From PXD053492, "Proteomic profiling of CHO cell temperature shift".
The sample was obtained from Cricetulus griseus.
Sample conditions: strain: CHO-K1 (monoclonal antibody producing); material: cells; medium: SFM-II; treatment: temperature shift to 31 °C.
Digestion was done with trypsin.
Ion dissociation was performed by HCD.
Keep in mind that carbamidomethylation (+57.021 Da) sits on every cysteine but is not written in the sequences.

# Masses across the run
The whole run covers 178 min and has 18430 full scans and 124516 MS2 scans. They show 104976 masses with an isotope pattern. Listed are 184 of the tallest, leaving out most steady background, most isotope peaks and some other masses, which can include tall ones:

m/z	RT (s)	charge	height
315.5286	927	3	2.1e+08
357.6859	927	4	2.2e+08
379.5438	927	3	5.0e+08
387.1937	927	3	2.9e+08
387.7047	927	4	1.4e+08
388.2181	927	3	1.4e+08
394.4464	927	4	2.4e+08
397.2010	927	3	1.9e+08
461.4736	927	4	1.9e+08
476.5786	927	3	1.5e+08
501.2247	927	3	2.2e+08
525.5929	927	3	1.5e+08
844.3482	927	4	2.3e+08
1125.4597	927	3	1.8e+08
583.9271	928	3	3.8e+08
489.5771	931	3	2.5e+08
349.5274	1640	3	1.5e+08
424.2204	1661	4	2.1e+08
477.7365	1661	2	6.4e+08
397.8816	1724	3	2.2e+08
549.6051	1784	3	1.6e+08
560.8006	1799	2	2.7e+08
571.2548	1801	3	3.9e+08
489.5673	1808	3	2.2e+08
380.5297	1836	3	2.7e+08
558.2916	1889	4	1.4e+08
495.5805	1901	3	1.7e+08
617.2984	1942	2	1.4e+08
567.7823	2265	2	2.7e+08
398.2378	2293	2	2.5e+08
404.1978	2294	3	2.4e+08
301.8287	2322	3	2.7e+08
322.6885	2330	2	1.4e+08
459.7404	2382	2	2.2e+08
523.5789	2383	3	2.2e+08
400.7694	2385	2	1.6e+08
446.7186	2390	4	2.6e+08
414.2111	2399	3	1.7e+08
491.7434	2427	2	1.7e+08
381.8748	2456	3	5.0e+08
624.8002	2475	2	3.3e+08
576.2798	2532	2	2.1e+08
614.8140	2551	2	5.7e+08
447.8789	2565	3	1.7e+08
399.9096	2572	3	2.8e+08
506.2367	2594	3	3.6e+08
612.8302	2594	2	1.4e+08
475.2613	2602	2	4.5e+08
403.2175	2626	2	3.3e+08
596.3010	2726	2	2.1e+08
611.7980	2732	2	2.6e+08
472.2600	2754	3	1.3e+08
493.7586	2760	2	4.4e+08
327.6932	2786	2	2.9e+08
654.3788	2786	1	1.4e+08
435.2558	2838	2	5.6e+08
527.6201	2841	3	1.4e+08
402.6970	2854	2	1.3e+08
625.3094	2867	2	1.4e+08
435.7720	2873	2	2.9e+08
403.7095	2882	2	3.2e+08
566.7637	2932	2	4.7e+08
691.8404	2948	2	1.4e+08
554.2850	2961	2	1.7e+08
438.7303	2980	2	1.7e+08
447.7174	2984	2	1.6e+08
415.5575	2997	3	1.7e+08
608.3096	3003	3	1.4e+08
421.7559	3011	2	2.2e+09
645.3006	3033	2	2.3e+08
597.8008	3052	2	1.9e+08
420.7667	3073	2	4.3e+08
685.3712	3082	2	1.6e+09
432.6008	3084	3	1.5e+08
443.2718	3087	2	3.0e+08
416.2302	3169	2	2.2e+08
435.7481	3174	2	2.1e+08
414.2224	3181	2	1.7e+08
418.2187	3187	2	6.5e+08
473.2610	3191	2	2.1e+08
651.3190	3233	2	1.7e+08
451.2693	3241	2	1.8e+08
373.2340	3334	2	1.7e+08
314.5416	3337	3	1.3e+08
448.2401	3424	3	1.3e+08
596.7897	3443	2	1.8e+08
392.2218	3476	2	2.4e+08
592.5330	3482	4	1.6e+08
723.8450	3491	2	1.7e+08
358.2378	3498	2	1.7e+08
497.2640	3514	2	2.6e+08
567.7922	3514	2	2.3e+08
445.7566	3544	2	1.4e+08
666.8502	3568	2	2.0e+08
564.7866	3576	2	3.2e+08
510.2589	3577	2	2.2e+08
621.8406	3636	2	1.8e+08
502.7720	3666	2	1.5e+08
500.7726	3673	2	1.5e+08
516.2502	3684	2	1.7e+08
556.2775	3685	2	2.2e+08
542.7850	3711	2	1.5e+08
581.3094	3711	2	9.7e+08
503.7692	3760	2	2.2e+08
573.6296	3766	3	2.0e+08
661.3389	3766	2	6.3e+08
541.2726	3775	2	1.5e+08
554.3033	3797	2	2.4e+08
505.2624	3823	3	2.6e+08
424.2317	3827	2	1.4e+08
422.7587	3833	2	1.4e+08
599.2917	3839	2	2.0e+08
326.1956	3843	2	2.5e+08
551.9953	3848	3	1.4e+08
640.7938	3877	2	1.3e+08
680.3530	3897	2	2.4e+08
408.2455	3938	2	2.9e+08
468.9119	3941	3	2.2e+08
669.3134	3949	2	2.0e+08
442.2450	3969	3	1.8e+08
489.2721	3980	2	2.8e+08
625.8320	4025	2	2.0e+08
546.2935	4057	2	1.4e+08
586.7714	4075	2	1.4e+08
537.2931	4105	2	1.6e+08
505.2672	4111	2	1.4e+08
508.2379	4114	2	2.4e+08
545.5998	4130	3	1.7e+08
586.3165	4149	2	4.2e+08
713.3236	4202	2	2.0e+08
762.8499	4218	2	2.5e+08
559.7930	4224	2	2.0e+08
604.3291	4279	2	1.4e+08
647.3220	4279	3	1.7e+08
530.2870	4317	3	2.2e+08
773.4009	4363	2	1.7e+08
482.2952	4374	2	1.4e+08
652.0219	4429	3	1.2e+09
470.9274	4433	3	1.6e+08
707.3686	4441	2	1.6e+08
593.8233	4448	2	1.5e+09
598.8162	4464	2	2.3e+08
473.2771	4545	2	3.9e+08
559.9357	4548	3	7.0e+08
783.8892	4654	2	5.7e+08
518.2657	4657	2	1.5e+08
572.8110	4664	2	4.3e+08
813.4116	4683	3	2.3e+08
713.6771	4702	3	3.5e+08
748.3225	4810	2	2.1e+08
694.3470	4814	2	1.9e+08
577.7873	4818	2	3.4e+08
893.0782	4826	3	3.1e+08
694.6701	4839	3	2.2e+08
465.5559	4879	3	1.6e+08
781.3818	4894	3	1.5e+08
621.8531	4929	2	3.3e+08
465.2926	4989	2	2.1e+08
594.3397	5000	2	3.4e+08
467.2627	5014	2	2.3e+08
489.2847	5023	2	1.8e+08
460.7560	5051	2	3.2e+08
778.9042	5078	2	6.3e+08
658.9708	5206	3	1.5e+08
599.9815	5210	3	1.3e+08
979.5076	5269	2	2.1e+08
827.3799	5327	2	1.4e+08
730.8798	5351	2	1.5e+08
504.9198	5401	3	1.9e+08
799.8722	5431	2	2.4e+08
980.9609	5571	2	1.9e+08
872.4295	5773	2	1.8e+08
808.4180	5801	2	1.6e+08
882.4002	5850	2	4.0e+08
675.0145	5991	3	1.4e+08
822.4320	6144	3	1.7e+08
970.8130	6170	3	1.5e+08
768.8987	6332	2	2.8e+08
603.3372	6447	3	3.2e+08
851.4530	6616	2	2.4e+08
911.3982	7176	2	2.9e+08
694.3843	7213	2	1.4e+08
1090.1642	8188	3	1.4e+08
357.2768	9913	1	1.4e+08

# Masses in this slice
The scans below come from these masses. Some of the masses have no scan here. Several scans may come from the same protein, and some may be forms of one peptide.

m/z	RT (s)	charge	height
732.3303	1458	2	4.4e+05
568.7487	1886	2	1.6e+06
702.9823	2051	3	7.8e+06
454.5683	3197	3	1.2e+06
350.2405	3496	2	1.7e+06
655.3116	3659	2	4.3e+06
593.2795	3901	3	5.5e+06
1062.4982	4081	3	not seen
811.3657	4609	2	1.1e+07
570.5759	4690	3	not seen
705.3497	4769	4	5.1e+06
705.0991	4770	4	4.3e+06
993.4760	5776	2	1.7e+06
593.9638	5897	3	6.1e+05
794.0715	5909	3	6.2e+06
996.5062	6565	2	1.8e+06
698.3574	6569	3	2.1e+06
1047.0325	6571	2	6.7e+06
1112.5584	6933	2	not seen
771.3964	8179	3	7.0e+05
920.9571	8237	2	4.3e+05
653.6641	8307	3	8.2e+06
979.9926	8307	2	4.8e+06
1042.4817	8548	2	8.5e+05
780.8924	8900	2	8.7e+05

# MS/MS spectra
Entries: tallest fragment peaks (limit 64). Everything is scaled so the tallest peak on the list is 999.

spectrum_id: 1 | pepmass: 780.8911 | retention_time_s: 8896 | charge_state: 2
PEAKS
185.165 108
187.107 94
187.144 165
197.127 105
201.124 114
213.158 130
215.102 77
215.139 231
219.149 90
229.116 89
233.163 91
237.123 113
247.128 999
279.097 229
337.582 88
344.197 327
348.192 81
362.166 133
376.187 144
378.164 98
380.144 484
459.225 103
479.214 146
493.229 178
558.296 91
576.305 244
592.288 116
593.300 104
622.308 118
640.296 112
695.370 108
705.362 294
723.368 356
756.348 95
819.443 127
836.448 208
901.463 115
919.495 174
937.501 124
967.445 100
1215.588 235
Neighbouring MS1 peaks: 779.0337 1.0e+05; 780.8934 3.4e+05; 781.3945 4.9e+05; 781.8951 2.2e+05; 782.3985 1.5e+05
Peak annotations: 247.128 -> y2 +LD; 215.139 -> b2 +LT; 576.305 -> b5 +FVD; 723.368 -> b6 +F; 836.448 -> b7 +L; 937.501 -> b8 +T; 1215.588 -> b10 +YD; 229.116 -> y2-18; 197.127 -> b2-18; 344.197 -> b3-18; 558.296 -> b5-18; 705.362 -> b6-18; 919.495 -> b8-18; 187.144 -> a2; 695.370 -> a6; 185.165 -> internal VL-28; 187.107 -> internal VD-28; 213.158 -> internal VL; 215.102 -> internal VD; 279.097 -> internal YD; 348.192 -> internal TFV; 376.187 -> internal DFL; 378.164 -> internal YDV; 380.144 -> internal TYD; 479.214 -> internal TYDV; 493.229 -> internal LTYD
Candidate: LTFVDFLTYDVLD (prob. 99%)

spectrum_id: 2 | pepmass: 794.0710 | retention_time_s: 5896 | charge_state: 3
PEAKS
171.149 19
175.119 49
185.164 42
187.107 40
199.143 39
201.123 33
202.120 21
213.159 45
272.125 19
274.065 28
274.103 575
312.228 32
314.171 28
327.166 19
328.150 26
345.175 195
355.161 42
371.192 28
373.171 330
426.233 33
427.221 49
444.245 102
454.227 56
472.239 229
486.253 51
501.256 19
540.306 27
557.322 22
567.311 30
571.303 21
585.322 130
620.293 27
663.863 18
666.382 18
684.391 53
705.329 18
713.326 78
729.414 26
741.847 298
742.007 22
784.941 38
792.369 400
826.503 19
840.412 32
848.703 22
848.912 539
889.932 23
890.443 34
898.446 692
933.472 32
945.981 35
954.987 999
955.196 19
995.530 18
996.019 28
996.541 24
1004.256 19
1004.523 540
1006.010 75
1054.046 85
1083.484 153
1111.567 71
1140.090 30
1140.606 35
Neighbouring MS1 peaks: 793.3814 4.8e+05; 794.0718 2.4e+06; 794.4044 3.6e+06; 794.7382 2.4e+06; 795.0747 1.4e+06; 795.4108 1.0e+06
Peak annotations: 175.119 -> y1 +R; 1083.484 -> y10; 620.293 -> y11(2+) +R; 741.847 -> y13(2+) +GW; 792.369 -> y14(2+) +T; 848.912 -> y15(2+) +L; 898.446 -> y16(2+) +V; 954.987 -> y17(2+) +I; 1004.523 -> y18(2+) +V; 1111.567 -> y20(2+) +DV; 1140.090 -> y21(2+) +G; 274.103 -> b3 +TGD; 373.171 -> b4 +V; 472.239 -> b5 +V; 585.322 -> b6 +I; 684.391 -> b7 +V; 889.932 -> y16-17(2+); 945.981 -> y17-18(2+); 355.161 -> b4-18; 454.227 -> b5-18; 567.311 -> b6-18; 666.382 -> b7-18; 345.175 -> a4; 444.245 -> a5; 171.149 -> internal VV-28; 185.164 -> internal VI-28; 199.143 -> internal VV; 213.159 -> internal VI; 272.125 -> internal GDV; 312.228 -> internal VVI; 314.171 -> internal DVV; 371.192 -> internal GDVV; 501.256 -> internal TGWR
Candidate: TGDVVIVLTGWRPGSGYTNTMR (prob. 99%)

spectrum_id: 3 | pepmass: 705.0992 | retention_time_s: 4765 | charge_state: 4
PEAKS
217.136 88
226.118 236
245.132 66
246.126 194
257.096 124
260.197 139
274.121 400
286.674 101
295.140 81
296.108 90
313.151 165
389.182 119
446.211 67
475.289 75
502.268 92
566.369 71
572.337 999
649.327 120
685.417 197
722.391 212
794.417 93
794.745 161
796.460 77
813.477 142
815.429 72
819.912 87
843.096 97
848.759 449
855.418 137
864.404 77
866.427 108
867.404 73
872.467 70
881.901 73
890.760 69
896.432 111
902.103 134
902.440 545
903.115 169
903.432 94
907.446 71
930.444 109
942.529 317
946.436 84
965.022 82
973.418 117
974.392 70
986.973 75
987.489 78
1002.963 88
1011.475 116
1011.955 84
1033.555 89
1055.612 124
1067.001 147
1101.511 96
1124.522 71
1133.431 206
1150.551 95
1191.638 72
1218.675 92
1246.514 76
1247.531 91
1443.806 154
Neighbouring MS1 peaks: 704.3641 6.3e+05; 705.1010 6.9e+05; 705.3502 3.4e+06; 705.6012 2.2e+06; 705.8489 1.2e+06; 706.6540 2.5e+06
Peak annotations: 260.197 -> y2 +LK; 475.289 -> y4 +SQ; 572.337 -> y5 +P; 286.674 -> y5(2+); 685.417 -> y6 +L; 813.477 -> y7 +Q; 942.529 -> y8 +E; 1055.612 -> y9 +L; 1218.675 -> y10 +Y; 1443.806 -> y12 +PQ; 722.391 -> y12(2+); 794.417 -> y20(3+); 848.759 -> y21(3+) +Y; 902.103 -> y22(3+) +C; 274.121 -> b2 +LC; 1133.431 -> b9; 1246.514 -> b10 +L; 881.901 -> b14(2+); 1002.963 -> b16(2+) +LE; 1067.001 -> b17(2+) +Q; 796.460 -> y7-17; 246.126 -> a2; 226.118 -> internal PQ; 295.140 -> internal PSQ-18; 313.151 -> internal PSQ; 389.182 -> internal PQY; 502.268 -> internal PQYL; 794.745 -> y20(3+) M+1
Candidate: LCYNSDHENLKPQYLEQLPSQLK (prob. 99%)

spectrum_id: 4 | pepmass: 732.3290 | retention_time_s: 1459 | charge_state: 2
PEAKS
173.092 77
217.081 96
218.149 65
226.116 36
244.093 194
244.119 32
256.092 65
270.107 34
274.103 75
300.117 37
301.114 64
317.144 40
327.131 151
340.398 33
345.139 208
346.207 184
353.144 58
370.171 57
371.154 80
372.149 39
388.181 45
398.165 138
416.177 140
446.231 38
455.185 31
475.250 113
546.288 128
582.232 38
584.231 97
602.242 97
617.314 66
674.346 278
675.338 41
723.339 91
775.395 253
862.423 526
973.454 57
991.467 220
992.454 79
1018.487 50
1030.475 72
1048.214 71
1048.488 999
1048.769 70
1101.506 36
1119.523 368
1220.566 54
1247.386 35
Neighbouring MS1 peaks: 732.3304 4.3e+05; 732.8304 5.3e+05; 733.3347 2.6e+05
Peak annotations: 218.149 -> y2 +AK; 346.207 -> y4 +GA; 475.250 -> y5 +E; 546.288 -> y6 +A; 674.346 -> y8 +GA; 775.395 -> y9 +T; 862.423 -> y10 +S; 991.467 -> y11 +E; 1048.488 -> y12 +G; 1119.523 -> y13 +A; 1220.566 -> y14 +T; 244.093 -> b3 +AGD; 345.139 -> b4 +T; 416.177 -> b5 +A; 602.242 -> b7 +GE; 973.454 -> y11-18; 1030.475 -> y12-18; 1101.506 -> y13-18; 327.131 -> b4-18; 398.165 -> b5-18; 455.185 -> b6-18; 584.231 -> b7-18; 317.144 -> a4; 388.181 -> a5; 173.092 -> internal TA; 217.081 -> internal DT; 256.092 -> internal GDT-18; 274.103 -> internal GDT
Candidate: AGDTAGESTGAAEGAAK (prob. 99%)

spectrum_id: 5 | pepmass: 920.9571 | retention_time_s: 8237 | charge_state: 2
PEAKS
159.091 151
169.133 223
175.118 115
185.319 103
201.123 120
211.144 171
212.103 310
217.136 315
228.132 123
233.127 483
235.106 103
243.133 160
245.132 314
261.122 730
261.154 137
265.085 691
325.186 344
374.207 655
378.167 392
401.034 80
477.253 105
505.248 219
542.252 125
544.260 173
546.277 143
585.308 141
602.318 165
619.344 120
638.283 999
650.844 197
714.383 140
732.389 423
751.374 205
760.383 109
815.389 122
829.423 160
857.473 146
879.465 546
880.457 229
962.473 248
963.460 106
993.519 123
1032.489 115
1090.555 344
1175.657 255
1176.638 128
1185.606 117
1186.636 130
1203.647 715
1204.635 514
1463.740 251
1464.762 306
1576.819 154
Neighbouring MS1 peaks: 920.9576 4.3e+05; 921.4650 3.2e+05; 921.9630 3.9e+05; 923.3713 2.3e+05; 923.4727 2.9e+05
Peak annotations: 265.085 -> y2 +MD; 378.167 -> y3 +L; 638.283 -> y5 +PY; 751.374 -> y6 +L; 962.473 -> y8 +PN; 732.389 -> b6; 879.465 -> b7 +F; 1090.555 -> b9 +PN; 1203.647 -> b10 +L; 602.318 -> b10(2+); 650.844 -> b11(2+) +P; 1463.740 -> b12 +Y; 1576.819 -> b13 +L; 714.383 -> b6-18; 1186.636 -> b10-17; 211.144 -> internal LP; 212.103 -> internal PN; 217.136 -> internal LM-28; 228.132 -> internal NL; 233.127 -> internal PY-28; 245.132 -> internal LM; 261.122 -> internal PY; 325.186 -> internal PNL; 374.207 -> internal LPY; 505.248 -> internal PYLM
Candidate: FKLDLDFPNLPYLMD (prob. 99%)

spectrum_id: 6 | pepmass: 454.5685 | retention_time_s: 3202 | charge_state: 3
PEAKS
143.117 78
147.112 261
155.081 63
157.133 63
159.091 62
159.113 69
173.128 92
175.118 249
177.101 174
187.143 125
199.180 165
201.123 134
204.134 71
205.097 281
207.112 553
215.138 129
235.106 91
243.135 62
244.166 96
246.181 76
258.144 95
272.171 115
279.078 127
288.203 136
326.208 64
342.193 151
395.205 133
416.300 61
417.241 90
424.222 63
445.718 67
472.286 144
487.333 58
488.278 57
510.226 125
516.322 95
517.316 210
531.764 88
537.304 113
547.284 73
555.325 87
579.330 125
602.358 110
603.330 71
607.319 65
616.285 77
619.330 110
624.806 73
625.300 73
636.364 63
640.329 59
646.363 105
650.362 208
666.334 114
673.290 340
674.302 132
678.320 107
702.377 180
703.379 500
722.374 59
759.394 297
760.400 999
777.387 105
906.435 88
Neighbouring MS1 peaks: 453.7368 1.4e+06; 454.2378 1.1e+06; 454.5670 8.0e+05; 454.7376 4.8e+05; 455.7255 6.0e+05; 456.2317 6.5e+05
Peak annotations: 147.112 -> y1 +K; 204.134 -> y2 +G; 640.329 -> y6; 531.764 -> y10(2+); 201.123 -> b2 +LS; 173.128 -> a2
Candidate: LSVHGEVSTFTGK (prob. 90%)

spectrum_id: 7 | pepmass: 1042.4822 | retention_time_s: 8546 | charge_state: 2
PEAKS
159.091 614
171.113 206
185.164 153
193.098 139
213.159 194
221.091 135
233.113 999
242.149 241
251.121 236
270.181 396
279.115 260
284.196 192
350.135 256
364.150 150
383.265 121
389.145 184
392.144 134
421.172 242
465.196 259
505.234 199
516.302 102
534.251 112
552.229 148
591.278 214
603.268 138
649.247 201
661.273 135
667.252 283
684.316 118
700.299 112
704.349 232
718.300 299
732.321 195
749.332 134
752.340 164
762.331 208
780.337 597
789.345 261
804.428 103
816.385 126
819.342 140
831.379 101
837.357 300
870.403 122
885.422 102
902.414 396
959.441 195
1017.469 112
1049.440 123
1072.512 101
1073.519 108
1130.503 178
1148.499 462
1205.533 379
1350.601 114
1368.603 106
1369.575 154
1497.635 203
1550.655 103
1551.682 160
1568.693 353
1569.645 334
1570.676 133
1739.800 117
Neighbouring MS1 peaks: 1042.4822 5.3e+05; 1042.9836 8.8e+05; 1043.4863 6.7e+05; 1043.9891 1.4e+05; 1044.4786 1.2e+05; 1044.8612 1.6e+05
Peak annotations: nothing assigned
Candidate: unidentified

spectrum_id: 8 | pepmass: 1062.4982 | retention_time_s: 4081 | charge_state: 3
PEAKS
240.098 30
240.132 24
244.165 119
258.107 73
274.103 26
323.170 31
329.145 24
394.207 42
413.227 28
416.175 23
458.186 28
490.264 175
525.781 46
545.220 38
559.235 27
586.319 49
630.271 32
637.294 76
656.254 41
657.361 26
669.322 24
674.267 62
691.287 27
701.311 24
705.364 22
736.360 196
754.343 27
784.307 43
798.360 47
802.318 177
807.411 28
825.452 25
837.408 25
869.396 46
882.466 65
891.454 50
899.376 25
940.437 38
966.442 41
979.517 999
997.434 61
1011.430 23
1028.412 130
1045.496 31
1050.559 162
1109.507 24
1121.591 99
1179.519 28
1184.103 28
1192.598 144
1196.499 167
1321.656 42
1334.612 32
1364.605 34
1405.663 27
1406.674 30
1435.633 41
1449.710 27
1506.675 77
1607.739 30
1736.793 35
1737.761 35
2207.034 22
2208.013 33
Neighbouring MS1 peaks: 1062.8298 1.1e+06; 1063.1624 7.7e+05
Peak annotations: 244.165 -> y2 +PK; 586.319 -> y6; 657.361 -> y7 +A; 825.452 -> y9 +PA; 413.227 -> y9(2+); 882.466 -> y10 +G; 979.517 -> y11 +P; 490.264 -> y11(2+); 1050.559 -> y12 +A; 525.781 -> y12(2+); 1121.591 -> y13 +A; 1321.656 -> y15 +EA; 1449.710 -> y16 +Q; 1192.598 -> y26(2+); 274.103 -> b3 +SEG; 416.175 -> b5 +AA; 545.220 -> b6 +E; 674.267 -> b7 +E; 802.318 -> b8 +Q; 899.376 -> b9 +P; 1028.412 -> b10 +E; 1196.499 -> b12 +PA; 1364.605 -> b14 +PA; 1435.633 -> b15 +A; 1506.675 -> b16 +A; 1607.739 -> b17 +T; 1736.793 -> b18 +E; 656.254 -> b7-18; 784.307 -> b8-18; 240.098 -> internal EQ-18; 240.132 -> internal APA; 258.107 -> internal EQ; 323.170 -> internal APGP; 329.145 -> internal QEA; 394.207 -> internal PGPAA; 458.186 -> internal AEEQ
Candidate: SEGAAEEQPEPAPAAATEQEAAAPGPAAGGEVPK (prob. 99%)

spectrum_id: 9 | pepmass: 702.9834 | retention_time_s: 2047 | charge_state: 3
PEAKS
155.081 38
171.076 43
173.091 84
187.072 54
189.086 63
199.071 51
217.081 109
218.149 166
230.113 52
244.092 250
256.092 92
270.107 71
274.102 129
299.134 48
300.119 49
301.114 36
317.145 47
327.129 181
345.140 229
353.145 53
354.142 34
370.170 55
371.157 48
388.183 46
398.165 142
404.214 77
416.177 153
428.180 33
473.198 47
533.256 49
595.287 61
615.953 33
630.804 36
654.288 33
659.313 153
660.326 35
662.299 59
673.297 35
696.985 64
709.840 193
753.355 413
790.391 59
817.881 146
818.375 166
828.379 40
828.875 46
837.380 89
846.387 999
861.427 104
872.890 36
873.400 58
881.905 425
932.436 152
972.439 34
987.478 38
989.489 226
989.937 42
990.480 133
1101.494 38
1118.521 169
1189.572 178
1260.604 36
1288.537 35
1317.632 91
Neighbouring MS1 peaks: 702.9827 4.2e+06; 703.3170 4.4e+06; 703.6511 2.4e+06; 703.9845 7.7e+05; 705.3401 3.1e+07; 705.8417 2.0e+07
Compared with scan 4, the neutral mass is about 643.28 Da heavier. The peaks in common include scan 4's b3, b4, b5 and y2. Shifted by that mass: that scan's y4 to 989.489 (y10 here), y5 to 1118.521 (y11 here), y6 to 1189.572 (y12 here), y8 to 1317.632 (y14 here).
Peak annotations: 218.149 -> y2 +AK; 404.214 -> y4 +GE; 533.256 -> y5 +E; 662.299 -> y6 +E; 790.391 -> y7 +K; 861.427 -> y8 +A; 989.489 -> y10 +GA; 1118.521 -> y11 +E; 1189.572 -> y12 +A; 595.287 -> y12(2+); 1260.604 -> y13 +A; 630.804 -> y13(2+); 1317.632 -> y14 +G; 659.313 -> y14(2+); 709.840 -> y15(2+) +T; 753.355 -> y16(2+) +S; 817.881 -> y17(2+) +E; 846.387 -> y18(2+) +G; 881.905 -> y19(2+) +A; 932.436 -> y20(2+) +T; 989.937 -> y21(2+) +D; 244.092 -> b3 +AGD; 345.140 -> b4 +T; 416.177 -> b5 +A; 473.198 -> b6 +G; 1101.494 -> y11-17; 837.380 -> y18-18(2+); 872.890 -> y19-18(2+); 873.400 -> y19-17(2+); 327.129 -> b4-18; 398.165 -> b5-18; 317.145 -> a4; 388.183 -> a5; 696.985 -> precursor-18(3+); 155.081 -> internal TA-18; 171.076 -> internal ST-18; 173.091 -> internal TA; 187.072 -> internal GE; 189.086 -> internal ST; 199.071 -> internal DT-18; 217.081 -> internal DT; 230.113 -> internal TAG; 256.092 -> internal GDT-18; 274.102 -> internal GDT
Candidate: AGDTAGESTGAAEGAAKEEGEAK (prob. 99%)

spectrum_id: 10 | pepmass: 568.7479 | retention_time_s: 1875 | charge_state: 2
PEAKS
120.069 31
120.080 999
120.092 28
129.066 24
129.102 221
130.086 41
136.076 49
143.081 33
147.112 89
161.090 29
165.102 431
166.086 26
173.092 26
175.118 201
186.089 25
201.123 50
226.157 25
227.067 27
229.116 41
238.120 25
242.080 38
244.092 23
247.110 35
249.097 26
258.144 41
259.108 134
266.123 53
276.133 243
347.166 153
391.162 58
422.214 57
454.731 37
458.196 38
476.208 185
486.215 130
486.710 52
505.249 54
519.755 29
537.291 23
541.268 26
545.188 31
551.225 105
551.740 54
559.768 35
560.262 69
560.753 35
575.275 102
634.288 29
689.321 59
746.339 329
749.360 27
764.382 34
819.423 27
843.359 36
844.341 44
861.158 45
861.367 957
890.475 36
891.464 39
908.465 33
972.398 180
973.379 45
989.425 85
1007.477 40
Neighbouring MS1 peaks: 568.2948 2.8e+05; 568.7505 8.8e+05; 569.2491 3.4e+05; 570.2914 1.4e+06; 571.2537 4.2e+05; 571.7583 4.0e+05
Peak annotations: 175.118 -> y1 +R; 347.166 -> y3 +GD; 476.208 -> y4 +E; 575.275 -> y5 +V; 689.321 -> y6 +N; 746.339 -> y7 +G; 861.367 -> y8 +D; 989.425 -> y9 +Q; 276.133 -> b2 +FQ; 391.162 -> b3 +D; 458.196 -> y4-18; 843.359 -> y8-18; 844.341 -> y8-17; 972.398 -> y9-17; 486.215 -> y9-18(2+); 259.108 -> b2-17; 201.123 -> internal VE-28; 229.116 -> internal VE; 244.092 -> internal QD; 120.080 -> immonium F
Candidate: FQDGNVEGDR (prob. 99%)

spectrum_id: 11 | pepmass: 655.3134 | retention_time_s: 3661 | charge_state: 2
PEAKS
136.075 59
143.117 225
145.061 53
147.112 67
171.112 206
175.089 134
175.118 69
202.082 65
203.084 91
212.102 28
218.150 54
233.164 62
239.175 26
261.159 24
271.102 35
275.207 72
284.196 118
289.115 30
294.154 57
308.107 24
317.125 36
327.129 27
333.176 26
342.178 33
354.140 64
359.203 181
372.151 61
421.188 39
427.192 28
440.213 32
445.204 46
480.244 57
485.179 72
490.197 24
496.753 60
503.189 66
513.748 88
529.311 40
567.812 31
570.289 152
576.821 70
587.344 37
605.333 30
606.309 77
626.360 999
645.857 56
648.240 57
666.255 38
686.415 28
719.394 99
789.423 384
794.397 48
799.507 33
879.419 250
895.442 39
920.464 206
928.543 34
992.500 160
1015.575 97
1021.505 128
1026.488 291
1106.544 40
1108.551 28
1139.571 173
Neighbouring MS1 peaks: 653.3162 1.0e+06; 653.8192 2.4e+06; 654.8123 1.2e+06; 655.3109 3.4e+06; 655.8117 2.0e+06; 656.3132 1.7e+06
Peak annotations: 175.118 -> y1 +R; 359.203 -> y3 +PS; 529.311 -> y5 +GL; 626.360 -> y6 +P; 789.423 -> y7 +Y; 920.464 -> y8 +M; 1021.505 -> y9 +T; 1108.551 -> y10 +S; 145.061 -> b2 +SG; 202.082 -> b3 +G; 289.115 -> b4 +S; 342.178 -> y3-17; 271.102 -> b4-18; 372.151 -> b5-18; 503.189 -> b6-18; 666.255 -> b7-18; 143.117 -> internal GL-28; 171.112 -> internal GL; 136.075 -> immonium Y
Candidate: SGGSTMYPGLPSR (prob. 99%)

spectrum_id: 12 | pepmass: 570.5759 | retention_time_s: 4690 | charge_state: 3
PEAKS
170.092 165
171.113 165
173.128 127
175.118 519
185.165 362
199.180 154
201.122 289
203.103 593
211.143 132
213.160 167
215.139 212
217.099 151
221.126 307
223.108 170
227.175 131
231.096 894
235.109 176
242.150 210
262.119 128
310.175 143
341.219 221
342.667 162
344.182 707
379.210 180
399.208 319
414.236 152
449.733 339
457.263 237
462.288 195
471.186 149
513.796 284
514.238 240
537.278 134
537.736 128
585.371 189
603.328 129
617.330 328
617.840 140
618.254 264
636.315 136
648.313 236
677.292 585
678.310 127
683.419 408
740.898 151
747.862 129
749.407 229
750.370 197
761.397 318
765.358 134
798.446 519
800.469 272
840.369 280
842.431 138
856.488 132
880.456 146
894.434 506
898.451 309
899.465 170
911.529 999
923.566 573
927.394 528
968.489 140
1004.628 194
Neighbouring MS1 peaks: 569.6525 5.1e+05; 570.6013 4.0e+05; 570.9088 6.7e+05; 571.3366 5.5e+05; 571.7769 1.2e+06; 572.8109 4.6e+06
Peak annotations: 175.118 -> y1 +R; 399.208 -> y3 +SH; 514.238 -> y4 +D; 677.292 -> y5 +Y; 840.369 -> y6 +Y; 927.394 -> y7 +S; 537.736 -> y8(2+) +F; 471.186 -> b5-18; 618.254 -> b6-18
Candidate: QSASDFFSYYDSHR (prob. 99%)

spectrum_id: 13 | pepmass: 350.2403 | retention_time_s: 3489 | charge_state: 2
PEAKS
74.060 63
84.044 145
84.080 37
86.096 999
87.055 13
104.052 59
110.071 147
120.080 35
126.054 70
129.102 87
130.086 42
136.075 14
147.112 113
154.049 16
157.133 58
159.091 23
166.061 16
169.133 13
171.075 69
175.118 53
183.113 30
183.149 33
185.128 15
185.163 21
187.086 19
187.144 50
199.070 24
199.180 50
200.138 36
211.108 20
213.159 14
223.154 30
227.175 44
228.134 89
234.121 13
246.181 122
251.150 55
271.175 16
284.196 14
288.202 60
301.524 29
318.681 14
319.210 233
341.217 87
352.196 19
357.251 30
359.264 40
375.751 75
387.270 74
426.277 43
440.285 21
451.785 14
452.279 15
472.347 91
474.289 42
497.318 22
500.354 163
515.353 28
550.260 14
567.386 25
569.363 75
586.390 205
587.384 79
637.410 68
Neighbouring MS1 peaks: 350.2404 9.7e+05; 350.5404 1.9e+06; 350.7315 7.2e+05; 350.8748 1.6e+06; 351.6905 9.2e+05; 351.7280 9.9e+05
Peak annotations: 147.112 -> y1 +K; 246.181 -> y2 +V; 359.264 -> y3 +L; 515.353 -> y5 +GV; 586.390 -> y6 +A; 185.128 -> b2 +LA; 341.217 -> b4 +GV; 129.102 -> y1-18; 130.086 -> y1-17; 569.363 -> y6-17; 157.133 -> a2; 185.163 -> internal VL-28; 213.159 -> internal VL; 228.134 -> internal AGV; 84.080 -> immonium K-17; 86.096 -> immonium L/I
Candidate: LAGVLVK (prob. 55%); alternatively LGGIVLK (prob. 5%)

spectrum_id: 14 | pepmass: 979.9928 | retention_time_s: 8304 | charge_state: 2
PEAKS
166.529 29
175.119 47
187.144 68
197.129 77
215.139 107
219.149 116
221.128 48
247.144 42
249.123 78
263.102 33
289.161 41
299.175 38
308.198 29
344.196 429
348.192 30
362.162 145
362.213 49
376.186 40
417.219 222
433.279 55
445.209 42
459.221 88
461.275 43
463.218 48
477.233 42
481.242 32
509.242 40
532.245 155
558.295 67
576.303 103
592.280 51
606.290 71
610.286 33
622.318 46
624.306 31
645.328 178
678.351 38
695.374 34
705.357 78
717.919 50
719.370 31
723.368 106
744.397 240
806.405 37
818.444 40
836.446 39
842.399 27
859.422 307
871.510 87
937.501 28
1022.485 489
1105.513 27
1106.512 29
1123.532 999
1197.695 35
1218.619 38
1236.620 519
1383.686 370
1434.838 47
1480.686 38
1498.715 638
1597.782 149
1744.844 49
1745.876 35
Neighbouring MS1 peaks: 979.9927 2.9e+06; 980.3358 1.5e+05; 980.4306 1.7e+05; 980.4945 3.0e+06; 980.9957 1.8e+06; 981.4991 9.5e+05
Compared with scan 1, the neutral mass is about 398.20 Da heavier. The peaks in common include scan 1's b2, b5, b6, b7 and b8. Shifted by that mass: that scan's y2 to 645.328 (y5 here).
Peak annotations: 175.119 -> y1 +R; 289.161 -> y2 +N; 417.219 -> y3 +Q; 532.245 -> y4 +D; 645.328 -> y5 +L; 744.397 -> y6 +V; 859.422 -> y7 +D; 1022.485 -> y8 +Y; 1123.532 -> y9 +T; 1236.620 -> y10 +L; 1383.686 -> y11 +F; 1498.715 -> y12 +D; 1597.782 -> y13 +V; 1744.844 -> y14 +F; 215.139 -> b2 +LT; 461.275 -> b4 +FV; 576.303 -> b5 +D; 723.368 -> b6 +F; 836.446 -> b7 +L; 937.501 -> b8 +T; 842.399 -> y7-17; 1105.513 -> y9-18; 1106.512 -> y9-17; 1218.619 -> y10-18; 197.129 -> b2-18; 344.196 -> b3-18; 558.295 -> b5-18; 705.357 -> b6-18; 818.444 -> b7-18; 187.144 -> a2; 433.279 -> a4; 695.374 -> a6; 219.149 -> internal FV-28; 221.128 -> internal TF-28; 247.144 -> internal FV; 249.123 -> internal TF; 263.102 -> internal DF; 348.192 -> internal TFV; 376.186 -> internal DFL; 463.218 -> internal TFVD; 477.233 -> internal DFLT; 509.242 -> internal FVDF
Candidate: LTFVDFLTYDVLDQNR (prob. 99%)

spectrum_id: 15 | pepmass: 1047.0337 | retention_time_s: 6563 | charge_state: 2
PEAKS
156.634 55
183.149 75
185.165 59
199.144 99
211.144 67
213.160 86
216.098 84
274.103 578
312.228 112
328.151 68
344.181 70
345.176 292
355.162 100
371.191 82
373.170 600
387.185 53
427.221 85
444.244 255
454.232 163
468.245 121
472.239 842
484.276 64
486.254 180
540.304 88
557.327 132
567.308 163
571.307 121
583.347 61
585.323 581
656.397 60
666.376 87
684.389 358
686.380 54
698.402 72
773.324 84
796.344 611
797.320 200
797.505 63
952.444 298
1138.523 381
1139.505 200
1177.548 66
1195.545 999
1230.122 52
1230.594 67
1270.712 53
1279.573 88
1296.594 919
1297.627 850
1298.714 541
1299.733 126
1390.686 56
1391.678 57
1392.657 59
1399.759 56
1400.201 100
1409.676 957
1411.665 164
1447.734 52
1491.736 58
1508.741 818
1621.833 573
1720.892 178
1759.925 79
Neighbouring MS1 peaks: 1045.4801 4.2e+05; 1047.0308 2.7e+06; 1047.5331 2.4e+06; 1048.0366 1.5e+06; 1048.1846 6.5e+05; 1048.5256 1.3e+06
Relative to scan 2, the neutral mass is about 287.14 Da lighter. The peaks in common include scan 2's b3, b4, b5, b6 and b7. Moved by the same mass: scan 2's y10 to 796.344 (y8 here).
Peak annotations: 796.344 -> y8; 952.444 -> y9 +R; 1138.523 -> y10 +W; 1195.545 -> y11 +G; 1296.594 -> y12 +T; 1409.676 -> y13 +L; 1508.741 -> y14 +V; 1621.833 -> y15 +I; 1720.892 -> y16 +V; 274.103 -> b3 +TGD; 373.170 -> b4 +V; 472.239 -> b5 +V; 585.323 -> b6 +I; 684.389 -> b7 +V; 216.098 -> y2-18; 1279.573 -> y12-17; 1392.657 -> y13-17; 355.162 -> b4-18; 454.232 -> b5-18; 567.308 -> b6-18; 666.376 -> b7-18; 345.176 -> a4; 444.244 -> a5; 557.327 -> a6; 656.397 -> a7; 185.165 -> internal VI-28; 199.144 -> internal VV; 213.160 -> internal VI; 312.228 -> internal VVI; 371.191 -> internal GDVV
Candidate: TGDVVIVLTGWRPGSGYTNT (prob. 99%)

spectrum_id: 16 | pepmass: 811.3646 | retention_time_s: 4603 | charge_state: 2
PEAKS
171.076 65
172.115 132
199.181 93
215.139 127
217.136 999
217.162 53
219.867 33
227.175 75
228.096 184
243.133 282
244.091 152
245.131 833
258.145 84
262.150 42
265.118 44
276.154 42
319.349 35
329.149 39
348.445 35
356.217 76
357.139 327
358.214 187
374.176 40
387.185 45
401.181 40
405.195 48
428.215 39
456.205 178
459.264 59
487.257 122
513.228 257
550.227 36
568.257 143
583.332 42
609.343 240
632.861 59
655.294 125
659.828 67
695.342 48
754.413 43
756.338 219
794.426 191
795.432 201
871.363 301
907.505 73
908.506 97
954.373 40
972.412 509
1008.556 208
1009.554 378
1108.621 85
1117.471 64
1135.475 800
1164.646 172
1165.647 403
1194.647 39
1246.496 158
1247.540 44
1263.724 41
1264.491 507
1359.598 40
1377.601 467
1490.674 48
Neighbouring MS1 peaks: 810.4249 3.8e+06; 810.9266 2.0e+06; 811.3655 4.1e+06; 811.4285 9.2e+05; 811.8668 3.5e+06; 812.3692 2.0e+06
Peak annotations: 276.154 -> y2 +EK; 405.195 -> y3 +E; 568.257 -> y4 +Y; 655.294 -> y5 +S; 756.338 -> y6 +T; 871.363 -> y7 +D; 972.412 -> y8 +T; 1135.475 -> y9 +Y; 1377.601 -> y11 +LE; 1490.674 -> y12 +L; 245.131 -> b2 +ML; 358.214 -> b3 +L; 487.257 -> b4 +E; 258.145 -> y2-18; 387.185 -> y3-18; 1117.471 -> y9-18; 1246.496 -> y10-18; 1359.598 -> y11-18; 217.136 -> a2; 459.264 -> a4; 199.181 -> internal LL-28; 215.139 -> internal LE-28; 227.175 -> internal LL; 243.133 -> internal LE; 265.118 -> internal YT; 356.217 -> internal LLE
Candidate: MLLEYTDTSYEEK (prob. 99%)

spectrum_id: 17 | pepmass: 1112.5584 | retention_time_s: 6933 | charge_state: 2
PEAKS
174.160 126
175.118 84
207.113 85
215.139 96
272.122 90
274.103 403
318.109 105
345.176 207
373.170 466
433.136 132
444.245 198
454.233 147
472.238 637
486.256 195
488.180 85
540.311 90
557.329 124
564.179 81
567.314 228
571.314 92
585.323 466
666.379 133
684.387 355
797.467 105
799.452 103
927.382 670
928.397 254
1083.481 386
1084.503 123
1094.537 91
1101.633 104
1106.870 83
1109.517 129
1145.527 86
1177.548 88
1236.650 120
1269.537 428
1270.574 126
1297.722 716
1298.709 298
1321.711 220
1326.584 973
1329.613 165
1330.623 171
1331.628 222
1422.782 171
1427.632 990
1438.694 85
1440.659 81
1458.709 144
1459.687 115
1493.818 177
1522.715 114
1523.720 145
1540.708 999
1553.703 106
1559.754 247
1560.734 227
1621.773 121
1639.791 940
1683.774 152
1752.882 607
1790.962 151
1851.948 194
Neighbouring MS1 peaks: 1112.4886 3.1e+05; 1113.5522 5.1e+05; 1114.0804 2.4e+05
Against scan 15, this peptide measures about 131.05 Da heavier. Shared peaks include that scan's b3, b4, b5, b6 and b7. Moved by the same mass: that scan's y8 to 927.382 (y9 here), y9 to 1083.481 (y10 here), y11 to 1326.584 (y12 here), y12 to 1427.632 (y13 here), y13 to 1540.708 (y14 here).
Peak annotations: 927.382 -> y9; 1083.481 -> y10 +R; 1326.584 -> y12 +GW; 1427.632 -> y13 +T; 1540.708 -> y14 +L; 1639.791 -> y15 +V; 1752.882 -> y16 +I; 1851.948 -> y17 +V; 274.103 -> b3 +TGD; 373.170 -> b4 +V; 472.238 -> b5 +V; 585.323 -> b6 +I; 684.387 -> b7 +V; 797.467 -> b8 +L; 1297.722 -> b12; 1522.715 -> y14-18; 1621.773 -> y15-18; 454.233 -> b5-18; 567.314 -> b6-18; 666.379 -> b7-18; 345.176 -> a4; 444.245 -> a5; 557.329 -> a6; 215.139 -> internal LT; 272.122 -> internal GDV; 1523.720 -> y14-18 M+1
Candidate: TGDVVIVLTGWRPGSGYTNTM (prob. 90%)

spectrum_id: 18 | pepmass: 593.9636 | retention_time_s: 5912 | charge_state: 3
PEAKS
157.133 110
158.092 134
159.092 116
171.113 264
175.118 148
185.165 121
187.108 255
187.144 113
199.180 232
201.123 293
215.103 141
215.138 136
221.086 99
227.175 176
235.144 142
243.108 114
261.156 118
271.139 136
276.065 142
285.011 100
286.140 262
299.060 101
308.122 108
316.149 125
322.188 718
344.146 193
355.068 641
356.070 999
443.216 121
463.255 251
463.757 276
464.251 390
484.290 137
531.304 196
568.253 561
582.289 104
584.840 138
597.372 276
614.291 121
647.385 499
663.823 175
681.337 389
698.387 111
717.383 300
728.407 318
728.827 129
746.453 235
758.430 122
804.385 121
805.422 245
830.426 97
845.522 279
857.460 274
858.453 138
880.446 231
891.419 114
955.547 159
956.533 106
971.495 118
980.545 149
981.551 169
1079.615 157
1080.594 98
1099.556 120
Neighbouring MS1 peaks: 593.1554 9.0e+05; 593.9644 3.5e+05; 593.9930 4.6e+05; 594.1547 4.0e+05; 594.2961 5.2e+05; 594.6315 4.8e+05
Peak annotations: 175.118 -> y1 +R; 322.188 -> y2 +F; 568.253 -> y4 +MD; 681.337 -> y5 +I; 484.290 -> b4; 597.372 -> b5 +I; 728.407 -> b6 +M; 857.460 -> b7 +E; 971.495 -> b8 +N; 1099.556 -> b9 +Q; 158.092 -> y1-17; 663.823 -> b11-17(2+)
Candidate: IRVDIMENQIMDFR (prob. 99%)

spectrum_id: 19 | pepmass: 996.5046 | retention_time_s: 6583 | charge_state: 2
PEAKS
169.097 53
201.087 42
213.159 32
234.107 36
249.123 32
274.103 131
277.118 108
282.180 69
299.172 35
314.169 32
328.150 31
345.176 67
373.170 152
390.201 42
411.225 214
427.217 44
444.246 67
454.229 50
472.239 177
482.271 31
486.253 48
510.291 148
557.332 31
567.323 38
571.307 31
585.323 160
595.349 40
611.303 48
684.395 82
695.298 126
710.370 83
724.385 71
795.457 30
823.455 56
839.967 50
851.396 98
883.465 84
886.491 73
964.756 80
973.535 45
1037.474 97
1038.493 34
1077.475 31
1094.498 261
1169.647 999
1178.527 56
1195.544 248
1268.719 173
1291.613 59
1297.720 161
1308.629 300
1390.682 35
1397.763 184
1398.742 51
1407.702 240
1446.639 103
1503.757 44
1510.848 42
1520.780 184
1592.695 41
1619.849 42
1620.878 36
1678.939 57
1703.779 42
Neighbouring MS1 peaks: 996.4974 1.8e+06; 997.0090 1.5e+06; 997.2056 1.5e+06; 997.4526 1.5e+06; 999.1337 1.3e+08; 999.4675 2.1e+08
Against scan 15, the neutral mass is about 101.06 Da lighter. Recurring here: that scan's b3, b4, b5, b6 and b7. Shifted by that mass: that scan's y8 to 695.298 (y7 here), y9 to 851.396 (y8 here), y10 to 1037.474 (y9 here), y11 to 1094.498 (y10 here), y12 to 1195.544 (y11 here).
Peak annotations: 234.107 -> y2 +TN; 695.298 -> y7; 851.396 -> y8 +R; 1037.474 -> y9 +W; 1094.498 -> y10 +G; 1195.544 -> y11 +T; 1308.629 -> y12 +L; 1407.702 -> y13 +V; 1520.780 -> y14 +I; 1619.849 -> y15 +V; 274.103 -> b3 +TGD; 373.170 -> b4 +V; 472.239 -> b5 +V; 585.323 -> b6 +I; 684.395 -> b7 +V; 1297.720 -> b12; 1077.475 -> y10-17; 1178.527 -> y11-17; 1291.613 -> y12-17; 1390.682 -> y13-17; 1503.757 -> y14-17; 454.229 -> b5-18; 345.176 -> a4; 444.246 -> a5; 557.332 -> a6; 213.159 -> internal VI; 314.169 -> internal DVV
Candidate: TGDVVIVLTGWRPGSGYTN (prob. 99%)

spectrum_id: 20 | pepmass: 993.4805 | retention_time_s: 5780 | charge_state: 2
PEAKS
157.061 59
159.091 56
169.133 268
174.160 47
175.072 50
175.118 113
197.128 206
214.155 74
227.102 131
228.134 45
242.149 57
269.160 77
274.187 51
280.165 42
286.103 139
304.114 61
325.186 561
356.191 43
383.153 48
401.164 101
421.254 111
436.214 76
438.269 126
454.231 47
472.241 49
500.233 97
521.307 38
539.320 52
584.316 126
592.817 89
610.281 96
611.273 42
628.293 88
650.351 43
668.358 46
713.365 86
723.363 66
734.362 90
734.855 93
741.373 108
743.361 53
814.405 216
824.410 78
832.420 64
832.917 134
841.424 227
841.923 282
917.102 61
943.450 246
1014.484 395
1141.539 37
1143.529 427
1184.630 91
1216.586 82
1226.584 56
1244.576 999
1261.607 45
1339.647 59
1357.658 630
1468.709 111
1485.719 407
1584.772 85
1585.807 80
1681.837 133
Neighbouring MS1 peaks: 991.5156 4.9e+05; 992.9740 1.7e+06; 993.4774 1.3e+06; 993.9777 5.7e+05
Peak annotations: 175.118 -> y1 +R; 274.187 -> y2 +V; 421.254 -> y3 +F; 584.316 -> y4 +Y; 713.365 -> y5 +E; 814.405 -> y6 +T; 943.450 -> y7 +E; 1014.484 -> y8 +A; 1143.529 -> y9 +E; 1244.576 -> y10 +T; 1357.658 -> y11 +L; 1485.719 -> y12 +Q; 743.361 -> y12(2+); 1584.772 -> y13 +V; 1681.837 -> y14 +P; 841.424 -> y14(2+); 175.072 -> b2 +SS; 304.114 -> b3 +E; 401.164 -> b4 +P; 500.233 -> b5 +V; 628.293 -> b6 +Q; 741.373 -> b7 +L; 1339.647 -> y11-18; 734.362 -> y12-18(2+); 734.855 -> y12-17(2+); 832.420 -> y14-18(2+); 832.917 -> y14-17(2+); 157.061 -> b2-18; 286.103 -> b3-18; 383.153 -> b4-18; 610.281 -> b6-18; 723.363 -> b7-18; 824.410 -> b8-18; 472.241 -> a5; 169.133 -> internal PV-28; 197.128 -> internal PV; 214.155 -> internal QL-28; 227.102 -> internal EP; 228.134 -> internal VQ; 242.149 -> internal QL; 325.186 -> internal PVQ; 438.269 -> internal PVQL; 454.231 -> internal EPVQ; 539.320 -> internal PVQLT; 668.358 -> internal PVQLTE; 841.923 -> y14(2+) M+1
Candidate: SSEPVQLTEAETEYFVR via the M+1 peak (prob. 90%)

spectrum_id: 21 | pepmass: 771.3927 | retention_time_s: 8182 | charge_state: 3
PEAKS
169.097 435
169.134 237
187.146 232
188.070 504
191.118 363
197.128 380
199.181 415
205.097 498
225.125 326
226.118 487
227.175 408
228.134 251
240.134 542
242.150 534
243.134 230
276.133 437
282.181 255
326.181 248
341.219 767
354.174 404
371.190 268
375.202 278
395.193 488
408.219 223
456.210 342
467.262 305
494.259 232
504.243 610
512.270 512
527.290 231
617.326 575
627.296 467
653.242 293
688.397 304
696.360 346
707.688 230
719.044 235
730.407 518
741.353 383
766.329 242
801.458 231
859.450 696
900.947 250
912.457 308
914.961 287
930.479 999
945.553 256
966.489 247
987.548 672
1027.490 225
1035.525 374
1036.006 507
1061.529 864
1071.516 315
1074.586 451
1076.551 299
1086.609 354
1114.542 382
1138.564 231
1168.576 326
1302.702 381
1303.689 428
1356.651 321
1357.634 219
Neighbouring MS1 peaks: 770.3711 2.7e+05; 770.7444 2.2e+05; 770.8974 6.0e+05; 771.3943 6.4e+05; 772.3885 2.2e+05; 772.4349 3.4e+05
Peak annotations: 375.202 -> y3 +EAR; 504.243 -> y4 +E; 617.326 -> y5 +L; 730.407 -> y6 +I; 859.450 -> y7 +E; 930.479 -> y8 +A; 1061.529 -> y9 +M; 900.947 -> y16(2+); 512.270 -> b5; 1138.564 -> b11; 395.193 -> b4-18; 494.259 -> b5-18; 282.181 -> internal PLA; 627.296 -> internal PLAESE
Candidate: ESPVVPLAESELMAEILEEAR (prob. 90%)

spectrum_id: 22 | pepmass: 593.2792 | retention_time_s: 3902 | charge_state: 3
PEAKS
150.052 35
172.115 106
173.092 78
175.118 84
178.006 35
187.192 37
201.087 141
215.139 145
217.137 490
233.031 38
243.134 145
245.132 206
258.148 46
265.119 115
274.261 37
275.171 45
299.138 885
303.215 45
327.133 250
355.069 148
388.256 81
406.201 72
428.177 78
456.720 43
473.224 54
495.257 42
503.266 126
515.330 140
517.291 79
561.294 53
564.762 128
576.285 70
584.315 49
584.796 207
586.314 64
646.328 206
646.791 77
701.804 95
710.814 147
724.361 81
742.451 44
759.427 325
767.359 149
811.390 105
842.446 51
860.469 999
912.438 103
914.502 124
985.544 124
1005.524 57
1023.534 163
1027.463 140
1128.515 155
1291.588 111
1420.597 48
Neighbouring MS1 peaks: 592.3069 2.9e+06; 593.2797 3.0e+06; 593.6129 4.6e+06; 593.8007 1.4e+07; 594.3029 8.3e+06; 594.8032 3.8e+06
Relative to scan 16, this peptide measures about 156.10 Da heavier. Recurring here: that scan's b2. Shifted by that mass: that scan's y3 to 561.294 (y4 here), y4 to 724.361 (y5 here), y5 to 811.390 (y6 here), y6 to 912.438 (y7 here), y7 to 1027.463 (y8 here).
Peak annotations: 175.118 -> y1 +R; 303.215 -> y2 +K; 561.294 -> y4 +EE; 724.361 -> y5 +Y; 811.390 -> y6 +S; 406.201 -> y6(2+); 912.438 -> y7 +T; 456.720 -> y7(2+); 1027.463 -> y8 +D; 1128.515 -> y9 +T; 564.762 -> y9(2+); 1291.588 -> y10 +Y; 1420.597 -> y11 +E; 710.814 -> y11(2+); 767.359 -> y12(2+) +L; 245.132 -> b2 +ML; 701.804 -> y11-18(2+); 217.137 -> a2
Candidate: MLLEYTDTSYEEKR (prob. 99%)
Probable second peptide in the scan: YYTLEEIQK (2+), giving 275.171 -> y2; 327.133 -> b2; 388.256 -> y3; 759.427 -> y6; 860.469 -> y7; 1023.534 -> y8

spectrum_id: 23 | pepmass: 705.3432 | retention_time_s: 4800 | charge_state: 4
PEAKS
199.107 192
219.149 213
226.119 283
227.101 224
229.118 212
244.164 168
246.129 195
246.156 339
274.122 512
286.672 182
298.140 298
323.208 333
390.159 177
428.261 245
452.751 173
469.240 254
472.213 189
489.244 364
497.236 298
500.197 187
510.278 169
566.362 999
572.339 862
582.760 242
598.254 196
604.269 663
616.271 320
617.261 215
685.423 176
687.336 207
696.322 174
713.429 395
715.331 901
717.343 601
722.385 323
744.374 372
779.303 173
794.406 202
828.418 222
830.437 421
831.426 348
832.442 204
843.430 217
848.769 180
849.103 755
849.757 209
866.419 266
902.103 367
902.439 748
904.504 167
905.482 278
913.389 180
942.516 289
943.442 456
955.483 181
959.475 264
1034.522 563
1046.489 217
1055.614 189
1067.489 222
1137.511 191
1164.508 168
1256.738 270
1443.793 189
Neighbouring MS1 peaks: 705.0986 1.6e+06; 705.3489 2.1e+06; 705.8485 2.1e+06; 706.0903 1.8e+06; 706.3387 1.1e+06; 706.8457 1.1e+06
Peak annotations: 572.339 -> y5; 286.672 -> y5(2+); 685.423 -> y6 +L; 942.516 -> y8 +EQ; 1055.614 -> y9 +L; 1443.793 -> y12 +PQY; 722.385 -> y12(2+); 849.103 -> y21(3+); 902.439 -> y22(3+) +C; 274.122 -> b2 +LC; 1067.489 -> b17(2+); 246.129 -> a2
Candidate: LCYN[Deamidated]SDHENLKPQYLEQLPSQLK (prob. 40%); alternatively LCYNSDHEN[Deamidated]LKPQYLEQLPSQLK (prob. 30%)

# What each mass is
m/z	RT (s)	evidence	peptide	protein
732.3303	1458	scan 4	AGDTAGESTGAAEGAAK	Brain abundant, membrane attached signal protein 1 (A0A8C2LTY0)
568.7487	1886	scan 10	FQDGNVEGDR	Nup205
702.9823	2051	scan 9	AGDTAGESTGAAEGAAKEEGEAK	Brain abundant, membrane attached signal protein 1 (A0A8C2LTY0)
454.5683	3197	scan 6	LSVHGEVSTFTGK	Mlec
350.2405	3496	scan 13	LAGVLVK (uncertain)	-
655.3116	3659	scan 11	SGGSTMYPGLPSR	Actin-related protein 2 (A0A8C2QJM9)
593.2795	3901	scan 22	MLLEYTDTSYEEKR	Gstm3
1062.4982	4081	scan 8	SEGAAEEQPEPAPAAATEQEAAAPGPAAGGEVPK	Brain abundant, membrane attached signal protein 1 (A0A8C2LTY0)
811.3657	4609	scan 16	MLLEYTDTSYEEK	Gstm3
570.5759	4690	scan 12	QSASDFFSYYDSHR	Nup205
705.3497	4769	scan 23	LCYN[Deamidated]SDHENLKPQYLEQLPSQLK (only a guess)	Gstm3, if the peptide is right
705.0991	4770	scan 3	LCYNSDHENLKPQYLEQLPSQLK	Gstm3
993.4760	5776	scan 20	SSEPVQLTEAETEYFVR via the M+1 peak	Coatomer subunit gamma (A0A8C2MVK5)
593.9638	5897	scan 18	IRVDIMENQIMDFR	Gstm3
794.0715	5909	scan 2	TGDVVIVLTGWRPGSGYTNTMR	Pkm
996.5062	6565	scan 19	TGDVVIVLTGWRPGSGYTN	Pkm
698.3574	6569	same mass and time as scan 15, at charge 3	TGDVVIVLTGWRPGSGYTNT	Pkm
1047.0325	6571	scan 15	TGDVVIVLTGWRPGSGYTNT	Pkm
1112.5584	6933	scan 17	TGDVVIVLTGWRPGSGYTNTM	Pkm
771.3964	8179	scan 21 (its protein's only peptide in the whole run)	ESPVVPLAESELMAEILEEAR	Trans-1,2-dihydrobenzene-1,2-diol dehydrogenase (A0A8C2LQ38) (rests on one peptide)
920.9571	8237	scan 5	FKLDLDFPNLPYLMD	Gstm3
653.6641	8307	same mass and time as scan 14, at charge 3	LTFVDFLTYDVLDQNR	Gstm3
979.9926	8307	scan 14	LTFVDFLTYDVLDQNR	Gstm3
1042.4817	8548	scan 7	no label	-
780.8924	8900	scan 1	LTFVDFLTYDVLD	Gstm3

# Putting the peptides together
- Scans 1, 3, 5, 14, 16, 18 and 22: 7 peptides of Glutathione S-transferase (Gstm3, G3ILF1). These scans cover residues 25-38, 57-71, 101-114, 120-142 and 159-174 of its 227 residues. Scan 23 may belong here too.
- Scans 2, 15, 17 and 19: 4 peptides of Pyruvate kinase (Pkm, A0A9J7K853). These scans cover residues 565-586 of its 591 residues.
- Scans 4, 8 and 9: 3 peptides of Brain abundant, membrane attached signal protein 1 (LOC113833947, A0A8C2LTY0). These scans cover residues 93-149 of its 232 residues.
- Scans 10 and 12: 2 peptides of Nucleoporin 205 (Nup205, A0A8C2QIQ7). These scans cover residues 1780-1789 and 1868-1881 of its 2054 residues.